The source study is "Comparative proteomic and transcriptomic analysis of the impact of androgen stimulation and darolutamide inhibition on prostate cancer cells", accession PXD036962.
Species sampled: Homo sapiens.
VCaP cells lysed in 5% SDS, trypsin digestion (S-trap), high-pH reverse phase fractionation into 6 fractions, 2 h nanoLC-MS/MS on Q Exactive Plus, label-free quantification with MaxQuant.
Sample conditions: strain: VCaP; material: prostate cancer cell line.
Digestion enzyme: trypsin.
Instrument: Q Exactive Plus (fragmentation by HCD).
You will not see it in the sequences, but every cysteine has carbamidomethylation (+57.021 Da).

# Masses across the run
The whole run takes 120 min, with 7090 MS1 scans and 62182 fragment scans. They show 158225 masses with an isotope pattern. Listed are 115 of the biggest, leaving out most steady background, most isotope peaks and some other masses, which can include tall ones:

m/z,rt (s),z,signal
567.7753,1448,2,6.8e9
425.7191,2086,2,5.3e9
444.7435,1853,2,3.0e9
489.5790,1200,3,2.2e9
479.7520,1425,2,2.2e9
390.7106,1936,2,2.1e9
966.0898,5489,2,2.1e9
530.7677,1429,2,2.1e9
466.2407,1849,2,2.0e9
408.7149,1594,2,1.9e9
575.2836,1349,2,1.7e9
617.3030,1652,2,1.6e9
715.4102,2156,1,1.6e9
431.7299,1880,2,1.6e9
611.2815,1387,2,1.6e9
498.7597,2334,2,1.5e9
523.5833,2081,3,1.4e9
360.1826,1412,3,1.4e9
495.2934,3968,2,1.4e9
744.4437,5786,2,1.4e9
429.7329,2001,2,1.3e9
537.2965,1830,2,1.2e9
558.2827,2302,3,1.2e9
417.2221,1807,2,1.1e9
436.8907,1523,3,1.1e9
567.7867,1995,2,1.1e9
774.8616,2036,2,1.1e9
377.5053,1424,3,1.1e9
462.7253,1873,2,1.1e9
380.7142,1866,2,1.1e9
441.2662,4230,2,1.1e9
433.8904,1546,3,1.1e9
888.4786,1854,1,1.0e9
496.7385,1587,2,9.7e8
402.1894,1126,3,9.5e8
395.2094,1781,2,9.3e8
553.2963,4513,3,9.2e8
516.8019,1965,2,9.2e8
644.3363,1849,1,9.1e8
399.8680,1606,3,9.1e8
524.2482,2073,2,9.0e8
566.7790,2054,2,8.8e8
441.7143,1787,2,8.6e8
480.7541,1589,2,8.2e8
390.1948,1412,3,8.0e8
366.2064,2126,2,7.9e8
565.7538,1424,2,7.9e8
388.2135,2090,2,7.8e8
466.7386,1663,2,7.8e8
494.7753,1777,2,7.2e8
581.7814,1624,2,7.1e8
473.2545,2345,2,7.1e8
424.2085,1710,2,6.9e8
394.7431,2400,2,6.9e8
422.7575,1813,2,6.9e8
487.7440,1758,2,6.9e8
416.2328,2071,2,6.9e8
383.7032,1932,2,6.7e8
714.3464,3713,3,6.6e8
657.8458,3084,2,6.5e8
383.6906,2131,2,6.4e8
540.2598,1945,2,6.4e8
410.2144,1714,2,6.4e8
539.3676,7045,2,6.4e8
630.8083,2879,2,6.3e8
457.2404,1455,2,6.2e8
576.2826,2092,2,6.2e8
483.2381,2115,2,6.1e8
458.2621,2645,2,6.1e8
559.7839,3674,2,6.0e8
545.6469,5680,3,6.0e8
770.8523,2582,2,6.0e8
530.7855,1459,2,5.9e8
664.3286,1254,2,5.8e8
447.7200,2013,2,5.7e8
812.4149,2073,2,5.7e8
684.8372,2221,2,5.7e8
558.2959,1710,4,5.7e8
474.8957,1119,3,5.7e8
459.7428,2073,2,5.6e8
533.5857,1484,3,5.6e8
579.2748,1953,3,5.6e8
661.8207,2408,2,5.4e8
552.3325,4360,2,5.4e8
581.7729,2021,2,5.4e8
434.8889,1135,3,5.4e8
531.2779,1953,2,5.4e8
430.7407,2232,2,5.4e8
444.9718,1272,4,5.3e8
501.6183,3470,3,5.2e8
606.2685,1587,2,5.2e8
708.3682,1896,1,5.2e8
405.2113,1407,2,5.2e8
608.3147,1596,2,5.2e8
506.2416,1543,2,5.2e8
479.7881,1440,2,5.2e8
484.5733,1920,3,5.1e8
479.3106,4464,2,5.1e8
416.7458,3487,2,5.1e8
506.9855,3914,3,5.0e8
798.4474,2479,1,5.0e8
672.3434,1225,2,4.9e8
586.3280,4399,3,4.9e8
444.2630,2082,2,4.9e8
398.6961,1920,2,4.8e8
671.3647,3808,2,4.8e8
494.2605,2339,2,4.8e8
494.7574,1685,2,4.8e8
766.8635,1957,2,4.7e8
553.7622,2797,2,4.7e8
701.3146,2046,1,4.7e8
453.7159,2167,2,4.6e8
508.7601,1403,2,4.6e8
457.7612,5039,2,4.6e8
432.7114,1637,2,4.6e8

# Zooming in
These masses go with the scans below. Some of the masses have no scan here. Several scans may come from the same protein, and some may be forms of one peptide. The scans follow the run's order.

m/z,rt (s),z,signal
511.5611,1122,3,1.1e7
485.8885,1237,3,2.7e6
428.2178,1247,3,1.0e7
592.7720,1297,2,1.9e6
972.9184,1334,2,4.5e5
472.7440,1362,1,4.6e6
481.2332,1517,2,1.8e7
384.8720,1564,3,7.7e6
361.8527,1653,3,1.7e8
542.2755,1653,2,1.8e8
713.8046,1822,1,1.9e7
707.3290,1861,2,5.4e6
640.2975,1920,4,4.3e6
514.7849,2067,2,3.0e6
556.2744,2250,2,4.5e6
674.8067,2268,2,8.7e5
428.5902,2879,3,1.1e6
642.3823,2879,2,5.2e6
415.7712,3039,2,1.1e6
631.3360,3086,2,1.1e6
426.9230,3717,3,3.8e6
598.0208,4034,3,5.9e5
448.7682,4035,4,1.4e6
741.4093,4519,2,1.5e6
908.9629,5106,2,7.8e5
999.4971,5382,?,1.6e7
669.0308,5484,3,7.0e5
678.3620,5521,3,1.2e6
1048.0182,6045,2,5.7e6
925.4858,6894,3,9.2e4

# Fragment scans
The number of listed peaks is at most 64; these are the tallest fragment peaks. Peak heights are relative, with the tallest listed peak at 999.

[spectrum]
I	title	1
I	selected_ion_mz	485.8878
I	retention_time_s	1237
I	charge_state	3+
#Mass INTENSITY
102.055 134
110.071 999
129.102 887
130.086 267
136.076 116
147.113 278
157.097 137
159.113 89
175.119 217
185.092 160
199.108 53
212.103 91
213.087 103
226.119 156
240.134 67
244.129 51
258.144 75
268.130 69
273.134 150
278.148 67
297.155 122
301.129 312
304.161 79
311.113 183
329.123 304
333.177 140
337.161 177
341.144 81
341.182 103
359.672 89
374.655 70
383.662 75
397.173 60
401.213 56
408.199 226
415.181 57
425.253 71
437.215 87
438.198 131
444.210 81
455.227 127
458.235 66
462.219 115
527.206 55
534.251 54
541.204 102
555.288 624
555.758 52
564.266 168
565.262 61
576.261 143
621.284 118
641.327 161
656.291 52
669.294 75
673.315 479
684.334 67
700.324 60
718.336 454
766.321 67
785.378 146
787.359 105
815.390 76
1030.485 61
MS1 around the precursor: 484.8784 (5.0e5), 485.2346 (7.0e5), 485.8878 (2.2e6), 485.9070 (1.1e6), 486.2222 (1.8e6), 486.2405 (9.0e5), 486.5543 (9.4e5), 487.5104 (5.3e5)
Potential peptides:
- [Formyl]-YHPDKNPNEGEK: high, 85%
From: DnaJ homolog subfamily A member 1 (DNAJA1, P31689)
What each peak is:
ion	m/z
imm H	110.071
y1-18	129.102
y6	673.315
a2	301.129
b2	329.123
y1	147.113
y1-17	130.086
b2-18	311.113
y6(2+)	337.161
y10(2+)	564.266
int(PD-28)	185.092
y5	576.261
y3	333.177
imm E	102.055
int(PDKN)	455.227
imm Y	136.076
y4	462.219
y7	787.359
int(PD)	213.087
int(PDK)	341.182
b4	541.204
int(NP)	212.103
int(PNE)	341.144
y4-18	444.210
y2-18	258.144
b5	669.294
b6-17(2+)	383.662
b6-17	766.321
y9	1030.485
int(PNEGE)	527.206
y6-17	656.291
y10-17(2+)	555.758
int(DK)	244.129

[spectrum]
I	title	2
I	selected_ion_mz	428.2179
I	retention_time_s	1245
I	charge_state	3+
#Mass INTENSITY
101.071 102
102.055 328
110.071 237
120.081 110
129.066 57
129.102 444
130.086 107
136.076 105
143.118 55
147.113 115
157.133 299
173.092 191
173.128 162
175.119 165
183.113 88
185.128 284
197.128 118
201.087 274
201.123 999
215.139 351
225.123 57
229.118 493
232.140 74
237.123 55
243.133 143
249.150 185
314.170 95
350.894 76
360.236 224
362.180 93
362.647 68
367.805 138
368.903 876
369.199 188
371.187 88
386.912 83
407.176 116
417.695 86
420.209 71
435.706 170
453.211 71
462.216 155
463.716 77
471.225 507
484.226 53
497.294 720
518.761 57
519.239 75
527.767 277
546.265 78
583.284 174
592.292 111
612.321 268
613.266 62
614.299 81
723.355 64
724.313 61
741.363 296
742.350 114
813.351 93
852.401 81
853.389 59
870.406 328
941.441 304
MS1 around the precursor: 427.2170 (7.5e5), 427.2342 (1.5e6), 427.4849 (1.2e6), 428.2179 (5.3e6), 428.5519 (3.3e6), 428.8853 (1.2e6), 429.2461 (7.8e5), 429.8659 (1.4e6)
Potential peptides:
- VELAEEDHGRK: very high, 99%
From: Serine/threonine-protein kinase WNK2 (WNK2, Q9Y3S1)
What each peak is:
ion	m/z
a2	201.123
y4	497.294
y8(2+)	471.225
b2	229.118
y1-18	129.102
int(EL-28)	215.139
imm E	102.055
y7	870.406
y8	941.441
int(LA-28)	157.133
y6	741.363
int(LA)	185.128
y9(2+)	527.767
int(AE)	201.087
y5	612.321
imm H	110.071
y3	360.236
int(AE-28)	173.092
y4(2+)	249.150
y10-18(2+)	583.284
y7(2+)	435.706
int(EL)	243.133
y1	147.113
y10(2+)	592.292
y1-17	130.086
int(ELA)	314.170
y6-18(2+)	362.180
y6(2+)	371.187
y7-18	852.401
y6-18	723.355
y9-18(2+)	518.761
int(EL-18)	225.123

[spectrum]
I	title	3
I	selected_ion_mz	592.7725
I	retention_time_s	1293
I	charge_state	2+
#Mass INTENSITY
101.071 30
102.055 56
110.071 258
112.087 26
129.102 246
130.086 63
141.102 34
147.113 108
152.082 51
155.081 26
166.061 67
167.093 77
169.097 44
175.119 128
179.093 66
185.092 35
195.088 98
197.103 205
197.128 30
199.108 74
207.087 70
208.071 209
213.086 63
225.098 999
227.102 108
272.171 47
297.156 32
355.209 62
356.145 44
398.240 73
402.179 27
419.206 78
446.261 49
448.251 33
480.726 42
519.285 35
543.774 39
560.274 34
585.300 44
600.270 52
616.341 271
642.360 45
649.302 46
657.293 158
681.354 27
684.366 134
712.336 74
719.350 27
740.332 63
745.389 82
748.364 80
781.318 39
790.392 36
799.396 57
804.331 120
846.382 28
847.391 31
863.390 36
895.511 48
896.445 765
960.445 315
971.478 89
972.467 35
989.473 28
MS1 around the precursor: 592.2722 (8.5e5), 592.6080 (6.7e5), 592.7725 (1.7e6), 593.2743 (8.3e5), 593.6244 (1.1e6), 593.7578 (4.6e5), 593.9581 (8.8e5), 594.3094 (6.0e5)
Potential peptides:
- SHPDVTEPM[Oxidation]R: very high, 99%
From: Ral GTPase-activating protein subunit alpha-2 (RALGAPA2, Q2PPJ7)
What each peak is:
ion	m/z
b2	225.098
y8-64	896.445
y8	960.445
imm H	110.071
a2	197.103
y6-64	684.366
y1	175.119
y6	748.364
y3	419.206
b2-18	207.087
y3-64	355.209
y7-64	799.396
imm E	102.055
y5	649.302
y5-64	585.300
y8(2+)	480.726
b8	863.390
y3-17	402.179
imm R-17	112.087

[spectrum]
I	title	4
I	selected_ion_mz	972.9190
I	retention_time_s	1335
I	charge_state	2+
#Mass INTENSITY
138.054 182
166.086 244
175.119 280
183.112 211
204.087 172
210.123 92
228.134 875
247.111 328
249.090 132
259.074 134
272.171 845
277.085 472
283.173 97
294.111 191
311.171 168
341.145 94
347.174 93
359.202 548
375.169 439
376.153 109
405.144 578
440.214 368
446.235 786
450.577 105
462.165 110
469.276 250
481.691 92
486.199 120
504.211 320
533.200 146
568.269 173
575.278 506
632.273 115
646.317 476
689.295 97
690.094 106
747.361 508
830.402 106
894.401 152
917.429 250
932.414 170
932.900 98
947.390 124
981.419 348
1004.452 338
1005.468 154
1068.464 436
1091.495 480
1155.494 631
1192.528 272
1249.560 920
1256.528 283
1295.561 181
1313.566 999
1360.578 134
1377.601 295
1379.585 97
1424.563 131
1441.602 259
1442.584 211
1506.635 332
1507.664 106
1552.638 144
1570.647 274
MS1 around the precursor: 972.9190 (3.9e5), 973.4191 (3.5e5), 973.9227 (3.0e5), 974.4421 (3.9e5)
Potential peptides:
- GAVM[Oxidation]EQGTSSSM[Oxidation]TAESSPR: very high, 99%
From: Serine/threonine-protein kinase WNK2 (WNK2, Q9Y3S1)
What each peak is:
ion	m/z
y13	1313.566
y13-64	1249.560
b3	228.134
y2	272.171
y4	446.235
y11	1155.494
int(M[Oxidation]EQ)	405.144
y3	359.202
y7	747.361
y5	575.278
y11-64	1091.495
y6	646.317
int(M[Oxidation]E)	277.085
b4	375.169
y10	1068.464
b5-64	440.214
y9	981.419
int(VM[Oxidation])	247.111
b5	504.211
y12	1256.528
y1	175.119
y15	1570.647
y14	1441.602
y9-64	917.429
y13-18	1295.561
b6-64	568.269
b4-64	311.171
y8	894.401
y15-18	1552.638
int(M[Oxidation]E-18)	259.074
int(M[Oxidation]T)	249.090
b10-17	947.390
b5-18	486.199
b6	632.273
int(M[Oxidation]EQG)	462.165
int(VM[Oxidation]E)	376.153
y8-64	830.402
b7	689.295
a4	347.174
b3-18	210.123

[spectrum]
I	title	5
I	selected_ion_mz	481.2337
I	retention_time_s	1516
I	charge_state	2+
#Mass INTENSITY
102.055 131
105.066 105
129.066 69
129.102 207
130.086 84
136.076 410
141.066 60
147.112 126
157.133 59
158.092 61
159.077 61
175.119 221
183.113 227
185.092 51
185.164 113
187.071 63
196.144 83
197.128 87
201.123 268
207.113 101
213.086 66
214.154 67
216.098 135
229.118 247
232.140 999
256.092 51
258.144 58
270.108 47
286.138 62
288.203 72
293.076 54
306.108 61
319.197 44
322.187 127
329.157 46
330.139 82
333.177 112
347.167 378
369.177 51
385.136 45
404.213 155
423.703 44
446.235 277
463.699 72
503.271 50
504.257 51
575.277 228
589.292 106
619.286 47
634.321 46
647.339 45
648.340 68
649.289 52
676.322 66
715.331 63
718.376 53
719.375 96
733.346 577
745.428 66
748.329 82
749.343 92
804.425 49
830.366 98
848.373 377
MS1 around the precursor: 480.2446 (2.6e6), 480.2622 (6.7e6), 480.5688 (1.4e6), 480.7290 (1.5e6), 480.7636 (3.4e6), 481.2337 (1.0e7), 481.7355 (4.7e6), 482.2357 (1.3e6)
Potential peptides:
- LDGTEVN[Deamidated]GR: very high, 99%
From: Serine/arginine-rich splicing factor 4 (SRSF4, Q08170)
What each peak is:
ion	m/z
y2	232.140
y7	733.346
y3	347.167
y8	848.373
y4	446.235
a2	201.123
b2	229.118
y5	575.277
y1	175.119
imm E	102.055
y8-18	830.366
y3-17	330.139
y6	676.322
y7-18	715.331
b3	286.138
int(GT)	159.077
y1-17	158.092
int(GT-18)	141.066
a3	258.144
b4-18	369.177
y3-18	329.157

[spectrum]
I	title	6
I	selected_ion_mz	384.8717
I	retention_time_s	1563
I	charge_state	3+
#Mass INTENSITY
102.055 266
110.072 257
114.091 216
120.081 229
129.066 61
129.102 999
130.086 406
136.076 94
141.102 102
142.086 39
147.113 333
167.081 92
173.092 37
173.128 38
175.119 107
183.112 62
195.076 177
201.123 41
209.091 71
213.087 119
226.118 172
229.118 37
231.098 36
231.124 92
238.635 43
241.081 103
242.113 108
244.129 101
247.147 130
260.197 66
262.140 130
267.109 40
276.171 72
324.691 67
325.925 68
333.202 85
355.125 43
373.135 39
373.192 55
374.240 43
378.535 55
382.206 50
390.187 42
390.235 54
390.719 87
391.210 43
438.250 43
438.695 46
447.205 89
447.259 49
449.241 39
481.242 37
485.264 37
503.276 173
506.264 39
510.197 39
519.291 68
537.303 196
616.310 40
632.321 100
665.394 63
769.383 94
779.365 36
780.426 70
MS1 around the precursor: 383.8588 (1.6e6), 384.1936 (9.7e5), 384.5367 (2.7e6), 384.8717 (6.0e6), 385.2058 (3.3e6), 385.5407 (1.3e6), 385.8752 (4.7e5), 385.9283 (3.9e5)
Potential peptides:
- [Formyl]-LNKHEENLK: high, 85%
From: Large ribosomal subunit protein uL29 (RPL35, P42766)
What each peak is:
ion	m/z
y1-18	129.102
y1-17	130.086
y1	147.113
imm E	102.055
imm H	110.072
a1	114.091
y4	503.276
y5	632.321
y6	769.383
b7(2+)	447.205
y2	260.197
b7-17(2+)	438.695
int(EEN-18)	355.125
y3	374.240
b6(2+)	390.187
b1	142.086
int(EEN)	373.135
int(HEEN)	510.197
y7(2+)	449.241
y8(2+)	506.264
y4-18	485.264
b6	779.365

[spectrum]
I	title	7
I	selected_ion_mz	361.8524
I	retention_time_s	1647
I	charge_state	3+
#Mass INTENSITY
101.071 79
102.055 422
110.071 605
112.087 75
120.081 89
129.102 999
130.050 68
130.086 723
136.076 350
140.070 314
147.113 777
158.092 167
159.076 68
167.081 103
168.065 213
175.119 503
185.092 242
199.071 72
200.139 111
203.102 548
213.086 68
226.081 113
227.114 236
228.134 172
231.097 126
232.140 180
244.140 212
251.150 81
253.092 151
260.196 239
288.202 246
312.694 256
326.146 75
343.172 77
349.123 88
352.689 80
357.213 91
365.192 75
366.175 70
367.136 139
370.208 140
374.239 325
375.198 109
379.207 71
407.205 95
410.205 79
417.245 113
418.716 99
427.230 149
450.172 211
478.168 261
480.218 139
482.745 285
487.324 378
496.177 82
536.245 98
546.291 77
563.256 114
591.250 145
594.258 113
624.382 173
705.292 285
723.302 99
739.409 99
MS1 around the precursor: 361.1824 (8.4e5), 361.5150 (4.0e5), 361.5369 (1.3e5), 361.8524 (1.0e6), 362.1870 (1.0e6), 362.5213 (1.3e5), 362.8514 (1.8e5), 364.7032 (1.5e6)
Potential peptides:
- TENDHINLK: very high, 99%
From: Small ubiquitin-related modifier 3 (SUMO3, P55854)
What each peak is:
ion	m/z
y1-18	129.102
y1	147.113
y1-17	130.086
imm H	110.071
a2	203.102
imm E	102.055
y4	487.324
y3	374.239
y8-18(2+)	482.745
y5(2+)	312.694
y2	260.196
y5	624.382
y7(2+)	427.230
y6(2+)	370.208
int(NDH)	367.136
int(NDHI)	480.218
b2	231.097
y7-17(2+)	418.716
y6	739.409
y3-17	357.213
int(ENDH)	496.177
int(HIN)	365.192
int(DHI)	366.175
b2-18	213.086

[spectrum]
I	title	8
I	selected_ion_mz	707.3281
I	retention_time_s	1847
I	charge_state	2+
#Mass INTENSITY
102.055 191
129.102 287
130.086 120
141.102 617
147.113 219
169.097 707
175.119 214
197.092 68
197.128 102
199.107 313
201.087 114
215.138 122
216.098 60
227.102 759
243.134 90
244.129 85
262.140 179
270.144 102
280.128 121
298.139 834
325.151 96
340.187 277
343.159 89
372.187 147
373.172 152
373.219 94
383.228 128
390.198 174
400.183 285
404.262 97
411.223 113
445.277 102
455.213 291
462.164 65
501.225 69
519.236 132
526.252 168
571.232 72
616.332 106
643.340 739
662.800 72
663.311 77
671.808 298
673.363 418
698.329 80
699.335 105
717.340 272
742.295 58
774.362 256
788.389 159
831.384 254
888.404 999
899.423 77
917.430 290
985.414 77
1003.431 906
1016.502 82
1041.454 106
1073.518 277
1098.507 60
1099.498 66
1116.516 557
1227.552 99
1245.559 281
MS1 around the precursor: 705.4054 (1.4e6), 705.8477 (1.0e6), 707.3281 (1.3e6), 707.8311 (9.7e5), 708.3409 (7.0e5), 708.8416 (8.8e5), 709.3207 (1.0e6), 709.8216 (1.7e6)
Potential peptides:
- APELDGGGPTEQDK: very high, 99%
From: Ral GTPase-activating protein subunit alpha-2 (RALGAPA2, Q2PPJ7)
What each peak is:
ion	m/z
y9	888.404
y10	1003.431
b3	298.139
int(PE)	227.102
b2	169.097
a2	141.102
y11	1116.516
int(PT)	199.107
y13(2+)	671.808
int(PELD)	455.213
y1-18	129.102
y12	1245.559
int(PEL)	340.187
y6	717.340
y7	774.362
y8	831.384
y1	147.113
imm E	102.055
y2	262.140
y3	390.198
b5	526.252
y3-17	373.172
y3-18	372.187
y4	519.236
a4	383.228
int(EL-28)	215.138
b3-18	280.128
y1-17	130.086
b4	411.223
y6-18	699.335
a3	270.144
y12-18	1227.552
int(EL)	243.134
int(LDGG)	343.159
y2-18	244.129
y10-18	985.414
y13-18(2+)	662.800
int(PTEQD)	571.232
y4-18	501.225
y11-17	1099.498
y11-18	1098.507

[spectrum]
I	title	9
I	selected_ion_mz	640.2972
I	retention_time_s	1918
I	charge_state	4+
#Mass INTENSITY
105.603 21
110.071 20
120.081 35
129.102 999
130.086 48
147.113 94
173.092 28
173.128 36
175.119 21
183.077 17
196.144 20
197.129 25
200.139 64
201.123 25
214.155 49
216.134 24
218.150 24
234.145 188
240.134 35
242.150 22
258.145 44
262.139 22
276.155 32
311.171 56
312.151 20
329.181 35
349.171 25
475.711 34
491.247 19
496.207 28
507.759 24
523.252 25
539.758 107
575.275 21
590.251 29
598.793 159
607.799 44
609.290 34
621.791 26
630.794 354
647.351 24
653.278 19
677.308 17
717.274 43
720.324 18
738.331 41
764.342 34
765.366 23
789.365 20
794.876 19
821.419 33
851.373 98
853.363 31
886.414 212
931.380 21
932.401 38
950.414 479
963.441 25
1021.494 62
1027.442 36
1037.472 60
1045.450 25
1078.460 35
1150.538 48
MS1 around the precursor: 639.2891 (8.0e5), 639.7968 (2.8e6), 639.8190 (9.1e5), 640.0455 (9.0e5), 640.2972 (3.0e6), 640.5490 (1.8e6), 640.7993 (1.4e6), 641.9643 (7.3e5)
Potential peptides:
- QTVATDSHEGLTENREPDSVDEK with an M+1 precursor: low, 60%
From: DNA polymerase iota (POLI, Q9UNA4), if the peptide is right
What each peak is:
ion	m/z
y1-18	129.102
y1	147.113
b3-18	311.171
y1-17	130.086
y2-18	258.145
b3	329.181
y2	276.155
imm H	110.071
y7	789.365
y14(2+)	794.876

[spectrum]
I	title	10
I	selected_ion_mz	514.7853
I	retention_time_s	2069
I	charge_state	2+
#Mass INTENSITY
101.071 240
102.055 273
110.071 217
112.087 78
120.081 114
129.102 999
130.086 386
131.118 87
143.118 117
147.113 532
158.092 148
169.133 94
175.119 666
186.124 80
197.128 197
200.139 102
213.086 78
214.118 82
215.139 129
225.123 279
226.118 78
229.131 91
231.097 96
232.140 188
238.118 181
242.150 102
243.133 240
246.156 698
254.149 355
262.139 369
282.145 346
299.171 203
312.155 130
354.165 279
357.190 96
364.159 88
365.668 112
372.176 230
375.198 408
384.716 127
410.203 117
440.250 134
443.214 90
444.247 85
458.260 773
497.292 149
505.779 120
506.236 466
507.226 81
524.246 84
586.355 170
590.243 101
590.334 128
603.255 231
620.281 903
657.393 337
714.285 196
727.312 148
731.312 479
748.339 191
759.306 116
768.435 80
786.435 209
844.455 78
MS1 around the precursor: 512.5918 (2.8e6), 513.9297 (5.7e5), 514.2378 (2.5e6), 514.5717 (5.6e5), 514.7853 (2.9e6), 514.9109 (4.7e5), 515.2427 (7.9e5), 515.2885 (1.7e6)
Potential peptides:
- [Formyl]-LTEAKPVDK: high, 90%
From: Large ribosomal subunit protein bL12m (MRPL12, P52815)
What each peak is:
ion	m/z
y1-18	129.102
y4	458.260
y1	147.113
y1-17	130.086
y2	262.139
y6	657.393
b2-18	225.123
b3-18	354.165
imm E	102.055
b2	243.133
b3	372.176
y7	786.435
y5	586.355
y4-18	440.250
int(PVD)	312.155
a2	215.139
y7-18(2+)	384.716
precursor-18(2+)	505.779
b4	443.214
y8(2+)	444.247

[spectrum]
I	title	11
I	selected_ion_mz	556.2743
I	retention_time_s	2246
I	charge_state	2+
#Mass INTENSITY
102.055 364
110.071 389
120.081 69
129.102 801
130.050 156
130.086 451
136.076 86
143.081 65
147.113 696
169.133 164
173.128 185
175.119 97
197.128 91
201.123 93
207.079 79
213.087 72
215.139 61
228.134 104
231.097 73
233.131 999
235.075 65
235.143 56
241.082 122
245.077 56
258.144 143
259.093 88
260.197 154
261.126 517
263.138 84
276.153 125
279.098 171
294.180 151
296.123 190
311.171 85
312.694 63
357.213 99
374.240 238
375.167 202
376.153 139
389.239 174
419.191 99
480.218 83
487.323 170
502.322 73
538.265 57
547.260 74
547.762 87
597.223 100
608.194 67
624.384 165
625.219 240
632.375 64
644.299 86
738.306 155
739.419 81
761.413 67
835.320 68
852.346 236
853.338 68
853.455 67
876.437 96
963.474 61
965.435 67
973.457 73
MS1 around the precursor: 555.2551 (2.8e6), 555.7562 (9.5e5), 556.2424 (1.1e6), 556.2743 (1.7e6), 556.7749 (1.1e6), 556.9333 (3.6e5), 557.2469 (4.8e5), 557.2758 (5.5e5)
Against scan 7, the neutral mass is about 28.00 Da heavier. Shared peaks include scan 7's y1, y2, y3, y4, y5, y5(2+) and y6. Shifted by that mass: that scan's b2 to 259.093.
Potential peptides:
- [Formyl]-TENDHINLK: high, 90%
From: Small ubiquitin-related modifier 3 (SUMO3, P55854)
What each peak is:
ion	m/z
y1-18	129.102
y1	147.113
y1-17	130.086
imm H	110.071
a1	102.055
b5	625.219
y3	374.240
b7	852.346
y4	487.323
y5	624.384
b1	130.050
b6	738.306
y2	260.197
b2-18	241.082
int(IN)	228.134
a5	597.223
y3-17	357.213
b2	259.093
precursor-17(2+)	547.762
int(NDHI)	480.218
y6	739.419
precursor-18(2+)	547.260
a2	231.097
b7-17	835.320
b5-17	608.194
b8	965.435
y7	853.455
y5(2+)	312.694

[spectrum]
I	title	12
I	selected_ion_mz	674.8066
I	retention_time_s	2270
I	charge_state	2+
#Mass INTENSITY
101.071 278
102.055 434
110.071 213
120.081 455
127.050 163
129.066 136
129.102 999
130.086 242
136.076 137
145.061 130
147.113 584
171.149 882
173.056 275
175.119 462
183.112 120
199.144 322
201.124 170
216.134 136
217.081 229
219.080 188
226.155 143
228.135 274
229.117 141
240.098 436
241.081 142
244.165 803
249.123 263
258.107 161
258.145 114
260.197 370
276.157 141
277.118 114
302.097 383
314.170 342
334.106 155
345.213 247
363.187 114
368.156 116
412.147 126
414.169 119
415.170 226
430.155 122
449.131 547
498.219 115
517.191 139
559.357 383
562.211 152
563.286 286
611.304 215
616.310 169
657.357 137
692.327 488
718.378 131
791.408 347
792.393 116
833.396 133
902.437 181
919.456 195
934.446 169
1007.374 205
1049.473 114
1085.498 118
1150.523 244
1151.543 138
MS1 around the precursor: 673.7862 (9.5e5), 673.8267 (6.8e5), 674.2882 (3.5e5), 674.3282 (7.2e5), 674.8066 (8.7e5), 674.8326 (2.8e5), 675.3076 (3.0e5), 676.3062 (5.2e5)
Potential peptides:
- GDEQQVESMTPK: very high, 99%
From: Elongation factor-like GTPase 1 (EFL1, Q7Z2Z2)
What each peak is:
ion	m/z
y1-18	129.102
y2	244.165
y1	147.113
y6	692.327
imm E	102.055
b3	302.097
y5	563.286
imm Q	101.071
b2	173.056
y3	345.213
y1-17	130.086
y8	919.456
y2-18	226.155
a2	145.061
b4-18	412.147
b4	430.155

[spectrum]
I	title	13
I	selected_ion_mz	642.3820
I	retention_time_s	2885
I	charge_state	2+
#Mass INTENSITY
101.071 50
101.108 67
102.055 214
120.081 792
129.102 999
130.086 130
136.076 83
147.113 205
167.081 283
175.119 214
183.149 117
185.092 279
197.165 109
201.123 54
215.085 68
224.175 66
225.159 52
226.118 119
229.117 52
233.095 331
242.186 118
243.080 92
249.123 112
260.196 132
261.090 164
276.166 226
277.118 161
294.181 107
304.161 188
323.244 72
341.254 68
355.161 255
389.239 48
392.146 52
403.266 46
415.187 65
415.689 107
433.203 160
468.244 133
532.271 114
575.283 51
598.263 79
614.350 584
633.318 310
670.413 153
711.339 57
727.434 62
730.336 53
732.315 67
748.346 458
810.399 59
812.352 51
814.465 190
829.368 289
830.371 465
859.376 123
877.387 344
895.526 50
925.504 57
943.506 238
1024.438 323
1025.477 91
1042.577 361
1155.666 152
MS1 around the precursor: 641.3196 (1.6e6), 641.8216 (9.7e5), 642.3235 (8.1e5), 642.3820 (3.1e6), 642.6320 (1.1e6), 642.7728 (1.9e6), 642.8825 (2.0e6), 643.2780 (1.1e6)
Potential peptides:
- KLVESLPQEIK: very high, 99%
From: Large ribosomal subunit protein bL12m (MRPL12, P52815)
What each peak is:
ion	m/z
y1-18	129.102
y5	614.350
y9	1042.577
int(PQE)	355.161
y8	943.506
imm E	102.055
y1	147.113
y7	814.465
b6	670.413
y10	1155.666
int(LPQE)	468.244
y2	260.196
y1-17	130.086
b2	242.186
b3-18	323.244
b3	341.254
a1	101.108
b2-18	224.175
y6	727.434
y8-18	925.504
b2-17	225.159
b8	895.526
imm Q	101.071
y3	389.239
Likely also present: EMFEDTVEER, charge 2, m/z 642.77; its peaks: y1 175.119, b2 261.090, y2 304.161, y3 433.203, y4 532.271, y5 633.318, y6 748.346, y7 877.387

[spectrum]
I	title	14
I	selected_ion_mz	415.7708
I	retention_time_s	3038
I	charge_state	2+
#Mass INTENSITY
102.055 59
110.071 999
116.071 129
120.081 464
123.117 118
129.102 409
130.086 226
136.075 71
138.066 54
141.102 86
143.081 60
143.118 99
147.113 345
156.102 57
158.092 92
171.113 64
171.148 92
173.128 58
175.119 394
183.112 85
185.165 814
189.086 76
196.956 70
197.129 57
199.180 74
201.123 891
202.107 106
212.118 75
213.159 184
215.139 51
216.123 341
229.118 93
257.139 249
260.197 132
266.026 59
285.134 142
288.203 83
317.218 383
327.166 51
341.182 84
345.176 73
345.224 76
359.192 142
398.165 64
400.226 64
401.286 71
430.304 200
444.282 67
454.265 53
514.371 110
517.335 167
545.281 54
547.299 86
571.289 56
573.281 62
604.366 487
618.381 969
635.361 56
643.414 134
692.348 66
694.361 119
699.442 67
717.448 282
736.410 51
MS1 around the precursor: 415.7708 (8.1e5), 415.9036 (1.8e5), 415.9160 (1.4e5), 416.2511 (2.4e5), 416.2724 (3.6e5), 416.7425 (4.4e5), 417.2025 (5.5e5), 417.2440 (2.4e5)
Potential peptides:
- IVTSLGLK: very high, 99%
From: Elongation factor-like GTPase 1 (EFL1, Q7Z2Z2)
What each peak is:
ion	m/z
y6	618.381
a2	185.165
y1-18	129.102
y3	317.218
y1	147.113
y7	717.448
y1-17	130.086
y4	430.304
b2	213.159
y5	517.335
int(TSLG)	359.192
y2	260.197
y7-18	699.442

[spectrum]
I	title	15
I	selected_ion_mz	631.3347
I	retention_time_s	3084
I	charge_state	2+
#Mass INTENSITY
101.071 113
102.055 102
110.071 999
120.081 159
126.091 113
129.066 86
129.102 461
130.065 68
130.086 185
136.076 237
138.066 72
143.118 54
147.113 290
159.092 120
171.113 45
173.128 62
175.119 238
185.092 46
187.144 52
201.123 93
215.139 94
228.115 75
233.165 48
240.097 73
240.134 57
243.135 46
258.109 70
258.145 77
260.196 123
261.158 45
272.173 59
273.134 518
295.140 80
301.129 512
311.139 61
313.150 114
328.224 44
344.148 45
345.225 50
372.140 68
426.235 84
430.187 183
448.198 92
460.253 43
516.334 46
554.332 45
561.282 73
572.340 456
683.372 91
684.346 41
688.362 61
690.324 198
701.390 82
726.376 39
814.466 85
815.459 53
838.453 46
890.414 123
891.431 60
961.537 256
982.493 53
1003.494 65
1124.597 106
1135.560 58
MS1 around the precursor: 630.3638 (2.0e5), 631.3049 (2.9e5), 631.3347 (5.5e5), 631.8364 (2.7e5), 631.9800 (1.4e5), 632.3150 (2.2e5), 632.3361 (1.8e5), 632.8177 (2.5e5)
Potential peptides:
- HYFIEPSQLK: very high, 99%
From: Membrane-bound glycerophospholipid O-acyltransferase 2 (MBOAT2, Q6ZWT7)
What each peak is:
ion	m/z
imm H	110.071
a2	273.134
b2	301.129
y1-18	129.102
y5	572.340
y1	147.113
y8	961.537
imm Y	136.076
b5	690.324
y1-17	130.086
b3-18	430.187
imm F	120.081
y2	260.196
int(PSQ)	313.150
imm Q	101.071
y9	1124.597
imm E	102.055
int(IE-28)	215.139
b3	448.198
y6-18	683.372
y7	814.466
int(PSQL)	426.235
int(PSQ-18)	295.140
b4	561.282
int(YF)	311.139
int(FI-28)	233.165
int(IE)	243.135
int(PS)	185.092
y5-18	554.332
int(FI)	261.158

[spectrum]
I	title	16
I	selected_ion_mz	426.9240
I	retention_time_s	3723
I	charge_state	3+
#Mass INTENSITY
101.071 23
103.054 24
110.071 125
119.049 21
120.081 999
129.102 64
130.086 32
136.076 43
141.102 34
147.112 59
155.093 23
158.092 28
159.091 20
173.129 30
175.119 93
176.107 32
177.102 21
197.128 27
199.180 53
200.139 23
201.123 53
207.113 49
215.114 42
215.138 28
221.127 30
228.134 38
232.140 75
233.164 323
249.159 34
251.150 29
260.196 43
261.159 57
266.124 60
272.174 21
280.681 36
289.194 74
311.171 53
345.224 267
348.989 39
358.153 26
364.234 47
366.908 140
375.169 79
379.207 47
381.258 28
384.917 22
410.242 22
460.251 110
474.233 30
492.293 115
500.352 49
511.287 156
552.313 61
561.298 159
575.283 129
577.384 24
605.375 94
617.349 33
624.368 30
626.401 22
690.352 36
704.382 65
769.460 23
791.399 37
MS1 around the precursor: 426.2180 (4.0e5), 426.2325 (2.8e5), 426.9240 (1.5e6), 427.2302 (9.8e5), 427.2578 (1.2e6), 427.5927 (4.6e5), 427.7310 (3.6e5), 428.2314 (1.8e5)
Potential peptides:
- LIHQLLTDIGR: very high, 99%
From: Serine/threonine-protein kinase mTOR (MTOR, P42345)
What each peak is:
ion	m/z
y3	345.224
y5	561.298
imm H	110.071
b4	492.293
y4	460.251
b5	605.375
y1	175.119
y2	232.140
a2	199.180
int(IHQ)	379.207
b3	364.234
y2-17	215.114
y1-17	158.092
a5	577.384
y7-18	769.460
imm Q	101.071

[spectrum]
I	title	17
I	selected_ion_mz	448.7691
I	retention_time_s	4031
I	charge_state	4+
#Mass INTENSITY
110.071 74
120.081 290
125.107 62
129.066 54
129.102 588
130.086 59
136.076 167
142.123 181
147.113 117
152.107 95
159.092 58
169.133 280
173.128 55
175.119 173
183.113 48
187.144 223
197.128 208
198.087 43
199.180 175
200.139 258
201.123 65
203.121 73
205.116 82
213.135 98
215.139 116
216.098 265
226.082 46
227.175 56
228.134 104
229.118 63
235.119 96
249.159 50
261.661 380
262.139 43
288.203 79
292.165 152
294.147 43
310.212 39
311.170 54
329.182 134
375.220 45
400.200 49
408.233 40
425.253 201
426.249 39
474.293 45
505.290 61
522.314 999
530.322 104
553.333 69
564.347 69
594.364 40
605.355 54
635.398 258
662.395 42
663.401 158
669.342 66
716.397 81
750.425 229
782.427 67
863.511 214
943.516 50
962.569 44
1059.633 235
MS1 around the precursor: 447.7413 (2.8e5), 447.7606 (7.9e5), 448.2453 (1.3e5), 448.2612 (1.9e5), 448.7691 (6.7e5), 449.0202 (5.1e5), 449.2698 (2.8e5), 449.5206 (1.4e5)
Potential peptides:
- LTNIYKPVLDIPHLR: very high, 99%
From: Ral GTPase-activating protein subunit alpha-2 (RALGAPA2, Q2PPJ7)
What each peak is:
ion	m/z
y4	522.314
y4(2+)	261.661
int(TN)	216.098
int(NI-28)	200.139
y5	635.398
y9	1059.633
y6	750.425
a2	187.144
y7	863.511
b2-18	197.128
y1	175.119
imm Y	136.076
int(YK)	292.165
b3	329.182
b2	215.139
int(NI)	228.134
y9(2+)	530.322
y3(2+)	213.135
int(PH)	235.119
b6-17	716.397
y2	288.203
imm H	110.071
int(LD-28)	201.123
int(LD)	229.118
y4-17	505.290
b3-18	311.170
y8	962.569
int(TN-18)	198.087
y10(2+)	594.364
y3-17	408.233
int(PVL)	310.212

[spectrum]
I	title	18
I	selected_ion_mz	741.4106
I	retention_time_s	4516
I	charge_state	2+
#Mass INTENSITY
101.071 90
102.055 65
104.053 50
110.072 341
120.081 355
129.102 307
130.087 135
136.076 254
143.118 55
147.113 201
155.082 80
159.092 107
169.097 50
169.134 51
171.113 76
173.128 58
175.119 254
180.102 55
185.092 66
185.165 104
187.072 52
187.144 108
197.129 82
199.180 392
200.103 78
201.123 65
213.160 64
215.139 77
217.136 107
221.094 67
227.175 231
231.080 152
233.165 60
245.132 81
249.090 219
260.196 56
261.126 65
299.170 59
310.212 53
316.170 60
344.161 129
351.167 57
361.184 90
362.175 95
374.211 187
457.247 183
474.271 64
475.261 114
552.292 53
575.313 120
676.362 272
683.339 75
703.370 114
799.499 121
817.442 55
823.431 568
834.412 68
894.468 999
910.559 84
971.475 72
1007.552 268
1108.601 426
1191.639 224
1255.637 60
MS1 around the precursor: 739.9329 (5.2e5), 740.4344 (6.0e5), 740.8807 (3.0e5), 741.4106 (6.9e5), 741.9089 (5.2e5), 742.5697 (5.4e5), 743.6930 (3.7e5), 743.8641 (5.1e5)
Potential peptides:
- LIM[Oxidation]TLAFTTLGER: high, 90%
From: Scavenger receptor class B member 1 (SCARB1, Q8WTV0)
What each peak is:
ion	m/z
y8	894.468
y7	823.431
y10	1108.601
a2	199.180
imm F	120.081
y6	676.362
y9	1007.552
y1	175.119
b2	227.175
y11-64	1191.639
int(M[Oxidation]T)	249.090
b3	374.211
b4-18	457.247
int(M[Oxidation]T-18)	231.080
int(IM[Oxidation]T-18)	344.161
y5	575.313
b4	475.261
int(TL-28)	187.144
int(IM[Oxidation]T)	362.175
y3	361.184
int(TL-18)	197.129
int(TL)	215.139
int(LG)	171.113
int(M[Oxidation]T-28)	221.094
imm E	102.055
int(IM[Oxidation])	261.126
y4	474.271
y11	1255.637
int(LG-28)	143.118
b3-64	310.212
int(GE)	187.072
imm M	104.053

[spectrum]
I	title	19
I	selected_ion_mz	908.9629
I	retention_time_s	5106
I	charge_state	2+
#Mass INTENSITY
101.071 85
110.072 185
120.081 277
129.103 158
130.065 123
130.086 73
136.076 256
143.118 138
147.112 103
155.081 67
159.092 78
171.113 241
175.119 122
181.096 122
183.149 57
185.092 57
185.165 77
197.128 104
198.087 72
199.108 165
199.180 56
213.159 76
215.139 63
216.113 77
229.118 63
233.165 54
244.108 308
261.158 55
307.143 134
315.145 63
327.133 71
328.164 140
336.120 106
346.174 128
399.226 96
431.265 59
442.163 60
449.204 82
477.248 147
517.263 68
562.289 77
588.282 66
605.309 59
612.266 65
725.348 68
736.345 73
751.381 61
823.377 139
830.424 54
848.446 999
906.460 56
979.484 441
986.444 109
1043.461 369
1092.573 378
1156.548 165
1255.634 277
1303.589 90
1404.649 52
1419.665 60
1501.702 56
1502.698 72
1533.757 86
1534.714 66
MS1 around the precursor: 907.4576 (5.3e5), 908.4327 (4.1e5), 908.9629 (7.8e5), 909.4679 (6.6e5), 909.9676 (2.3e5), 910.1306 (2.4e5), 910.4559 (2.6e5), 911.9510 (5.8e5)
Potential peptides:
- GLIDYYLMPSLSTTSR: very high, 99%
From: DNA polymerase iota (POLI, Q9UNA4)
What each peak is:
ion	m/z
y8	848.446
y9	979.484
y10	1092.573
y11	1255.634
imm Y	136.076
b2	171.113
a2	143.118
y3-17	346.174
y1	175.119
b4	399.226
b5	562.289
b6	725.348
int(DYY)	442.163
y8-18	830.424
Likely also present: GWAPTFLGYSMQGLCK, charge 2, m/z 908.43; its peaks: y1 147.112, b2 244.108, y2 307.143, b3 315.145, y4 477.248, y5 605.309, y6 736.345, y7 823.377, y8 986.444, y9 1043.461, y10 1156.548

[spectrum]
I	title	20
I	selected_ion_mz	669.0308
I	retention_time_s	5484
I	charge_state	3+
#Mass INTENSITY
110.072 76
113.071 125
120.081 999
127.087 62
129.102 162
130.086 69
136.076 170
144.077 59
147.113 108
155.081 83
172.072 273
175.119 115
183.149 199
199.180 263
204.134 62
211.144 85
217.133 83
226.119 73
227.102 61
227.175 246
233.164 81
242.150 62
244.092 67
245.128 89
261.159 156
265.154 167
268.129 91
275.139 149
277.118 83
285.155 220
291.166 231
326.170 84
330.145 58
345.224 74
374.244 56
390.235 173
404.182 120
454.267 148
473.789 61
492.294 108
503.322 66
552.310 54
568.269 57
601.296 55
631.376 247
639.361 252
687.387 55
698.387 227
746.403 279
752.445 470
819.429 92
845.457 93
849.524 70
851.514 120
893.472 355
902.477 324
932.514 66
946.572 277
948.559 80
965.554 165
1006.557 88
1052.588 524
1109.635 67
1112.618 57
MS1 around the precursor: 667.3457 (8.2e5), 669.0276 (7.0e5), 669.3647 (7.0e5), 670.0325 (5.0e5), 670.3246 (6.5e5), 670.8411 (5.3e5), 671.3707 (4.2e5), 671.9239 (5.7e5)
Potential peptides:
- KPEVPFFGPLFDGAIVSGK: very high, 99%
From: Ral GTPase-activating protein subunit alpha-2 (RALGAPA2, Q2PPJ7)
What each peak is:
ion	m/z
imm F	120.081
y9	893.472
b8	902.477
y8	746.403
y7	631.376
y3	291.166
b6	698.387
y4	390.235
y1-18	129.102
b4	454.267
y1	147.113
b7	845.457
y10	1006.557
int(PEV)	326.170
y1-17	130.086
int(DGA)	244.092
y5	503.322
y2	204.134
int(GAI)	242.150
b10	1112.618
int(PLFDGA)	601.296
y11(2+)	552.310

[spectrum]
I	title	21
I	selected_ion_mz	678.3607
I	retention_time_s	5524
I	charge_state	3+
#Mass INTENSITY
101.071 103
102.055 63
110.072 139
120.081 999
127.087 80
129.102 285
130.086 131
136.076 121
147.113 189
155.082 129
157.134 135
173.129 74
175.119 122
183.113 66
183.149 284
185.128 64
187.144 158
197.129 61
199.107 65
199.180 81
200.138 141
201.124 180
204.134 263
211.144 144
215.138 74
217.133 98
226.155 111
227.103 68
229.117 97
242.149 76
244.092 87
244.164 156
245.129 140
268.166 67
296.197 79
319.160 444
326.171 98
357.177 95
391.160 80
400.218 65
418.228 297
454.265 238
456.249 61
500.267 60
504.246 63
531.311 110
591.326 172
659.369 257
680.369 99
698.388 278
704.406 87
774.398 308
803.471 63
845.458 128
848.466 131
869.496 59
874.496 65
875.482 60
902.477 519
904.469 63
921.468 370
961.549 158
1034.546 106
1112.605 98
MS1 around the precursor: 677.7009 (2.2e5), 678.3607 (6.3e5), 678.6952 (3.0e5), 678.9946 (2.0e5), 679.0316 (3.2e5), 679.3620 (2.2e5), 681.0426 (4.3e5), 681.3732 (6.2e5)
Compared with scan 20, this peptide measures about 27.99 Da heavier. The peaks in common include that scan's b4, b6, b7, b8, b10, y1 and y2. Shifted by that mass: scan 20's y3 to 319.160, y4 to 418.228, y5 to 531.311, y7 to 659.369, y8 to 774.398.
Potential peptides:
- KPEVPFFGPLFDGAIVS[Formyl]GK: high, 90%
From: Ral GTPase-activating protein subunit alpha-2 (RALGAPA2, Q2PPJ7)
What each peak is:
ion	m/z
imm F	120.081
b8	902.477
y3	319.160
y9	921.468
y8	774.398
y4	418.228
y1-18	129.102
int(PL-28)	183.149
b6	698.388
y2	204.134
y7	659.369
b4	454.265
y1	147.113
int(EV-28)	201.124
int(PL)	211.144
int(PF)	245.129
int(AI-28)	157.134
y1-17	130.086
int(GP)	155.082
b7	845.458
b2	226.155
y5	531.311
y10	1034.546
b6-18	680.369
int(PF-28)	217.133
int(PEV)	326.171
b10	1112.605
int(EV)	229.117
int(DGAI)	357.177
int(DGA)	244.092
int(GP-28)	127.087
int(FDGA)	391.160
int(GAI)	242.149
int(PE)	227.103
int(GPL)	268.166
y4-18	400.218
int(PE-28)	199.107
int(AI)	185.128
imm E	102.055
y17(2+)	904.469
int(VP)	197.129
b9(2+)	500.267

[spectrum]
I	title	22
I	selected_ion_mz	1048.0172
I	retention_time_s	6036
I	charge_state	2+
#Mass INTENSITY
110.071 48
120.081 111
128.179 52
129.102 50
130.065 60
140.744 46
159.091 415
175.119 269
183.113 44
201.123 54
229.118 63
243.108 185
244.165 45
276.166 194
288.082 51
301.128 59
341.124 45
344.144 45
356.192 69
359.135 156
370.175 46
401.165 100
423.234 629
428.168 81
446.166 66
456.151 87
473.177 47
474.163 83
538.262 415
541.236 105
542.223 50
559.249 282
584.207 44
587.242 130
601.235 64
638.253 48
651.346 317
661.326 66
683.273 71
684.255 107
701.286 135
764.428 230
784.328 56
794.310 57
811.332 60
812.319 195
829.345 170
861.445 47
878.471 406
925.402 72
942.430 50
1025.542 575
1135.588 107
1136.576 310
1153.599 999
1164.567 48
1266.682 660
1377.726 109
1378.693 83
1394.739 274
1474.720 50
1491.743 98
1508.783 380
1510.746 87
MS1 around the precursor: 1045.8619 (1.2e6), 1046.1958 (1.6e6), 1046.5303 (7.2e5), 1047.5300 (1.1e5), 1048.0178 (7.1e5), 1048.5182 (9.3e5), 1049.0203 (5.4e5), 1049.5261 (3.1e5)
Potential peptides:
- LDDGWNQIQFNLLDFTR: very high, 99%
From: Cilia- and flagella-associated protein 20 (CFAP20, Q9Y6A4)
What each peak is:
ion	m/z
y9	1153.599
y10	1266.682
y3	423.234
y8	1025.542
imm W	159.091
y4	538.262
y7	878.471
y12	1508.783
y5	651.346
y9-17	1136.576
a5	559.249
y11	1394.739
y1	175.119
y6	764.428
b7-17	812.319
y2	276.166
int(NQ)	243.108
b7	829.345
int(DGW)	359.135
b6	701.286
b5	587.242
imm F	120.081
y9-18	1135.588
b6-17	684.255
b4	401.165
y12-17	1491.743
int(DDGW)	474.163
b8-17	925.402
b6-18	683.273
int(NQI)	356.192
b2	229.118
b7-18	811.332
int(WN)	301.128
a2	201.123
int(DDG)	288.082
b8	942.430
y7-17	861.445
int(DGWN)	473.177
b3	344.144

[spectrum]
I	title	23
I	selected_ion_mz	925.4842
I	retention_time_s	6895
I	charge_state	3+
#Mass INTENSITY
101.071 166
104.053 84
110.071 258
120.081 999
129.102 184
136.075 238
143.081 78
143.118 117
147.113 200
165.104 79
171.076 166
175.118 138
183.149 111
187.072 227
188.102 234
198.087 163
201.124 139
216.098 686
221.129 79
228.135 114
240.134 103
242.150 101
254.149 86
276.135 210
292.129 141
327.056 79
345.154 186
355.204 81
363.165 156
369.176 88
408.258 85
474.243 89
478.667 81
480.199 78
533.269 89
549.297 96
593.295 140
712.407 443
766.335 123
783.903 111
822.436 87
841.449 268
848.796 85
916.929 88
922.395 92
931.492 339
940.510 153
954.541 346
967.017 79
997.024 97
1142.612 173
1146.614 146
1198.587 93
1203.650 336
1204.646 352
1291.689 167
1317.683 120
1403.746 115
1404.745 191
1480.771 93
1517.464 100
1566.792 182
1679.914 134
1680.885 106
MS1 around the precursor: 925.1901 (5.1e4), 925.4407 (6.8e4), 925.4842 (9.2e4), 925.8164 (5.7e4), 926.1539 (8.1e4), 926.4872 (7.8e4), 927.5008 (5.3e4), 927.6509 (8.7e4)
Potential peptides:
- NTFQSGFLSILYSIGSKPLQIW[Dioxidation]DK: high, 85%
From: Cilia- and flagella-associated protein 20 (CFAP20, Q9Y6A4)
What each peak is:
ion	m/z
imm F	120.081
b2	216.098
y10 isotope	1204.646
y7	931.492
y10	1203.650
imm Y	136.075
a2	188.102
int(FQ)	276.135
y1	147.113
y12 isotope	1404.745
b3-18	345.154
y1-18	129.102
y13	1566.792
y20(2+)	1142.612
imm Q	101.071
b2-18	198.087
b3	363.165
y16(2+)	940.510
y9	1146.614
int(SGF)	292.129
y4	593.295
int(LS)	201.124
y14	1679.914
y12	1403.746
y13(2+)	783.903
int(LQ)	242.150

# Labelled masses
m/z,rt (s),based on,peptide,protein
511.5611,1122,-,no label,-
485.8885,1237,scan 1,[Formyl]-YHPDKNPNEGEK,DNAJA1
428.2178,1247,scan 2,VELAEEDHGRK,WNK2
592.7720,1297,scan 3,SHPDVTEPM[Oxidation]R,RALGAPA2
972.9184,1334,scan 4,GAVM[Oxidation]EQGTSSSM[Oxidation]TAESSPR,WNK2
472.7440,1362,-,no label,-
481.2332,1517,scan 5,LDGTEVN[Deamidated]GR,SRSF4
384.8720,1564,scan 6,[Formyl]-LNKHEENLK,RPL35
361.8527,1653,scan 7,TENDHINLK,SUMO3
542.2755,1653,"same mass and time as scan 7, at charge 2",TENDHINLK,SUMO3
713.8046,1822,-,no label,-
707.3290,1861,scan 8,APELDGGGPTEQDK,RALGAPA2
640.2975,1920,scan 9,QTVATDSHEGLTENREPDSVDEK with an M+1 precursor (uncertain),"POLI, if the peptide is right"
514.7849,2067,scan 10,[Formyl]-LTEAKPVDK,MRPL12
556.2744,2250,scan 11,[Formyl]-TENDHINLK,SUMO3
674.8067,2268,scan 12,GDEQQVESMTPK,EFL1
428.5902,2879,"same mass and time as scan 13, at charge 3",KLVESLPQEIK,MRPL12
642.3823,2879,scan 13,KLVESLPQEIK,MRPL12
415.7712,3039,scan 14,IVTSLGLK,EFL1
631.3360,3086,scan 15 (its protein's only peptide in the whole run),HYFIEPSQLK,MBOAT2 (rests on one peptide)
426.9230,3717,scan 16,LIHQLLTDIGR,MTOR
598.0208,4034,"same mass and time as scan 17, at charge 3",LTNIYKPVLDIPHLR,RALGAPA2
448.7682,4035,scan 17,LTNIYKPVLDIPHLR,RALGAPA2
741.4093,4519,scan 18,LIM[Oxidation]TLAFTTLGER,SCARB1
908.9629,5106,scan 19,GLIDYYLMPSLSTTSR,POLI
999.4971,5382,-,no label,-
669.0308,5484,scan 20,KPEVPFFGPLFDGAIVSGK,RALGAPA2
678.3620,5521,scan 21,KPEVPFFGPLFDGAIVS[Formyl]GK,RALGAPA2
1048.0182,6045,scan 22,LDDGWNQIQFNLLDFTR,CFAP20
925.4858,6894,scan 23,NTFQSGFLSILYSIGSKPLQIW[Dioxidation]DK,CFAP20

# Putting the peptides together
- Scans 2 and 4: 2 peptides of Serine/threonine-protein kinase WNK2 (WNK2, Q9Y3S1). These scans cover residues 461-471 and 1670-1688 of its 2297 residues.
- Scans 3, 8, 17, 20 and 21: 4 peptides of Ral GTPase-activating protein subunit alpha-2 (RALGAPA2, Q2PPJ7). These scans cover residues 260-274, 346-359, 701-710 and 1787-1805 of its 1873 residues.
- Scans 10 and 13: 2 peptides of Large ribosomal subunit protein bL12m (MRPL12, P52815). These scans cover residues 134-142 and 163-173 of its 198 residues.
- Scans 12 and 14: 2 peptides of Elongation factor-like GTPase 1 (EFL1, Q7Z2Z2). These scans cover residues 319-326 and 482-493 of its 1120 residues.
- Scans 22 and 23: 2 peptides of Cilia- and flagella-associated protein 20 (CFAP20, Q9Y6A4). These scans cover residues 4-27 and 125-141 of its 193 residues.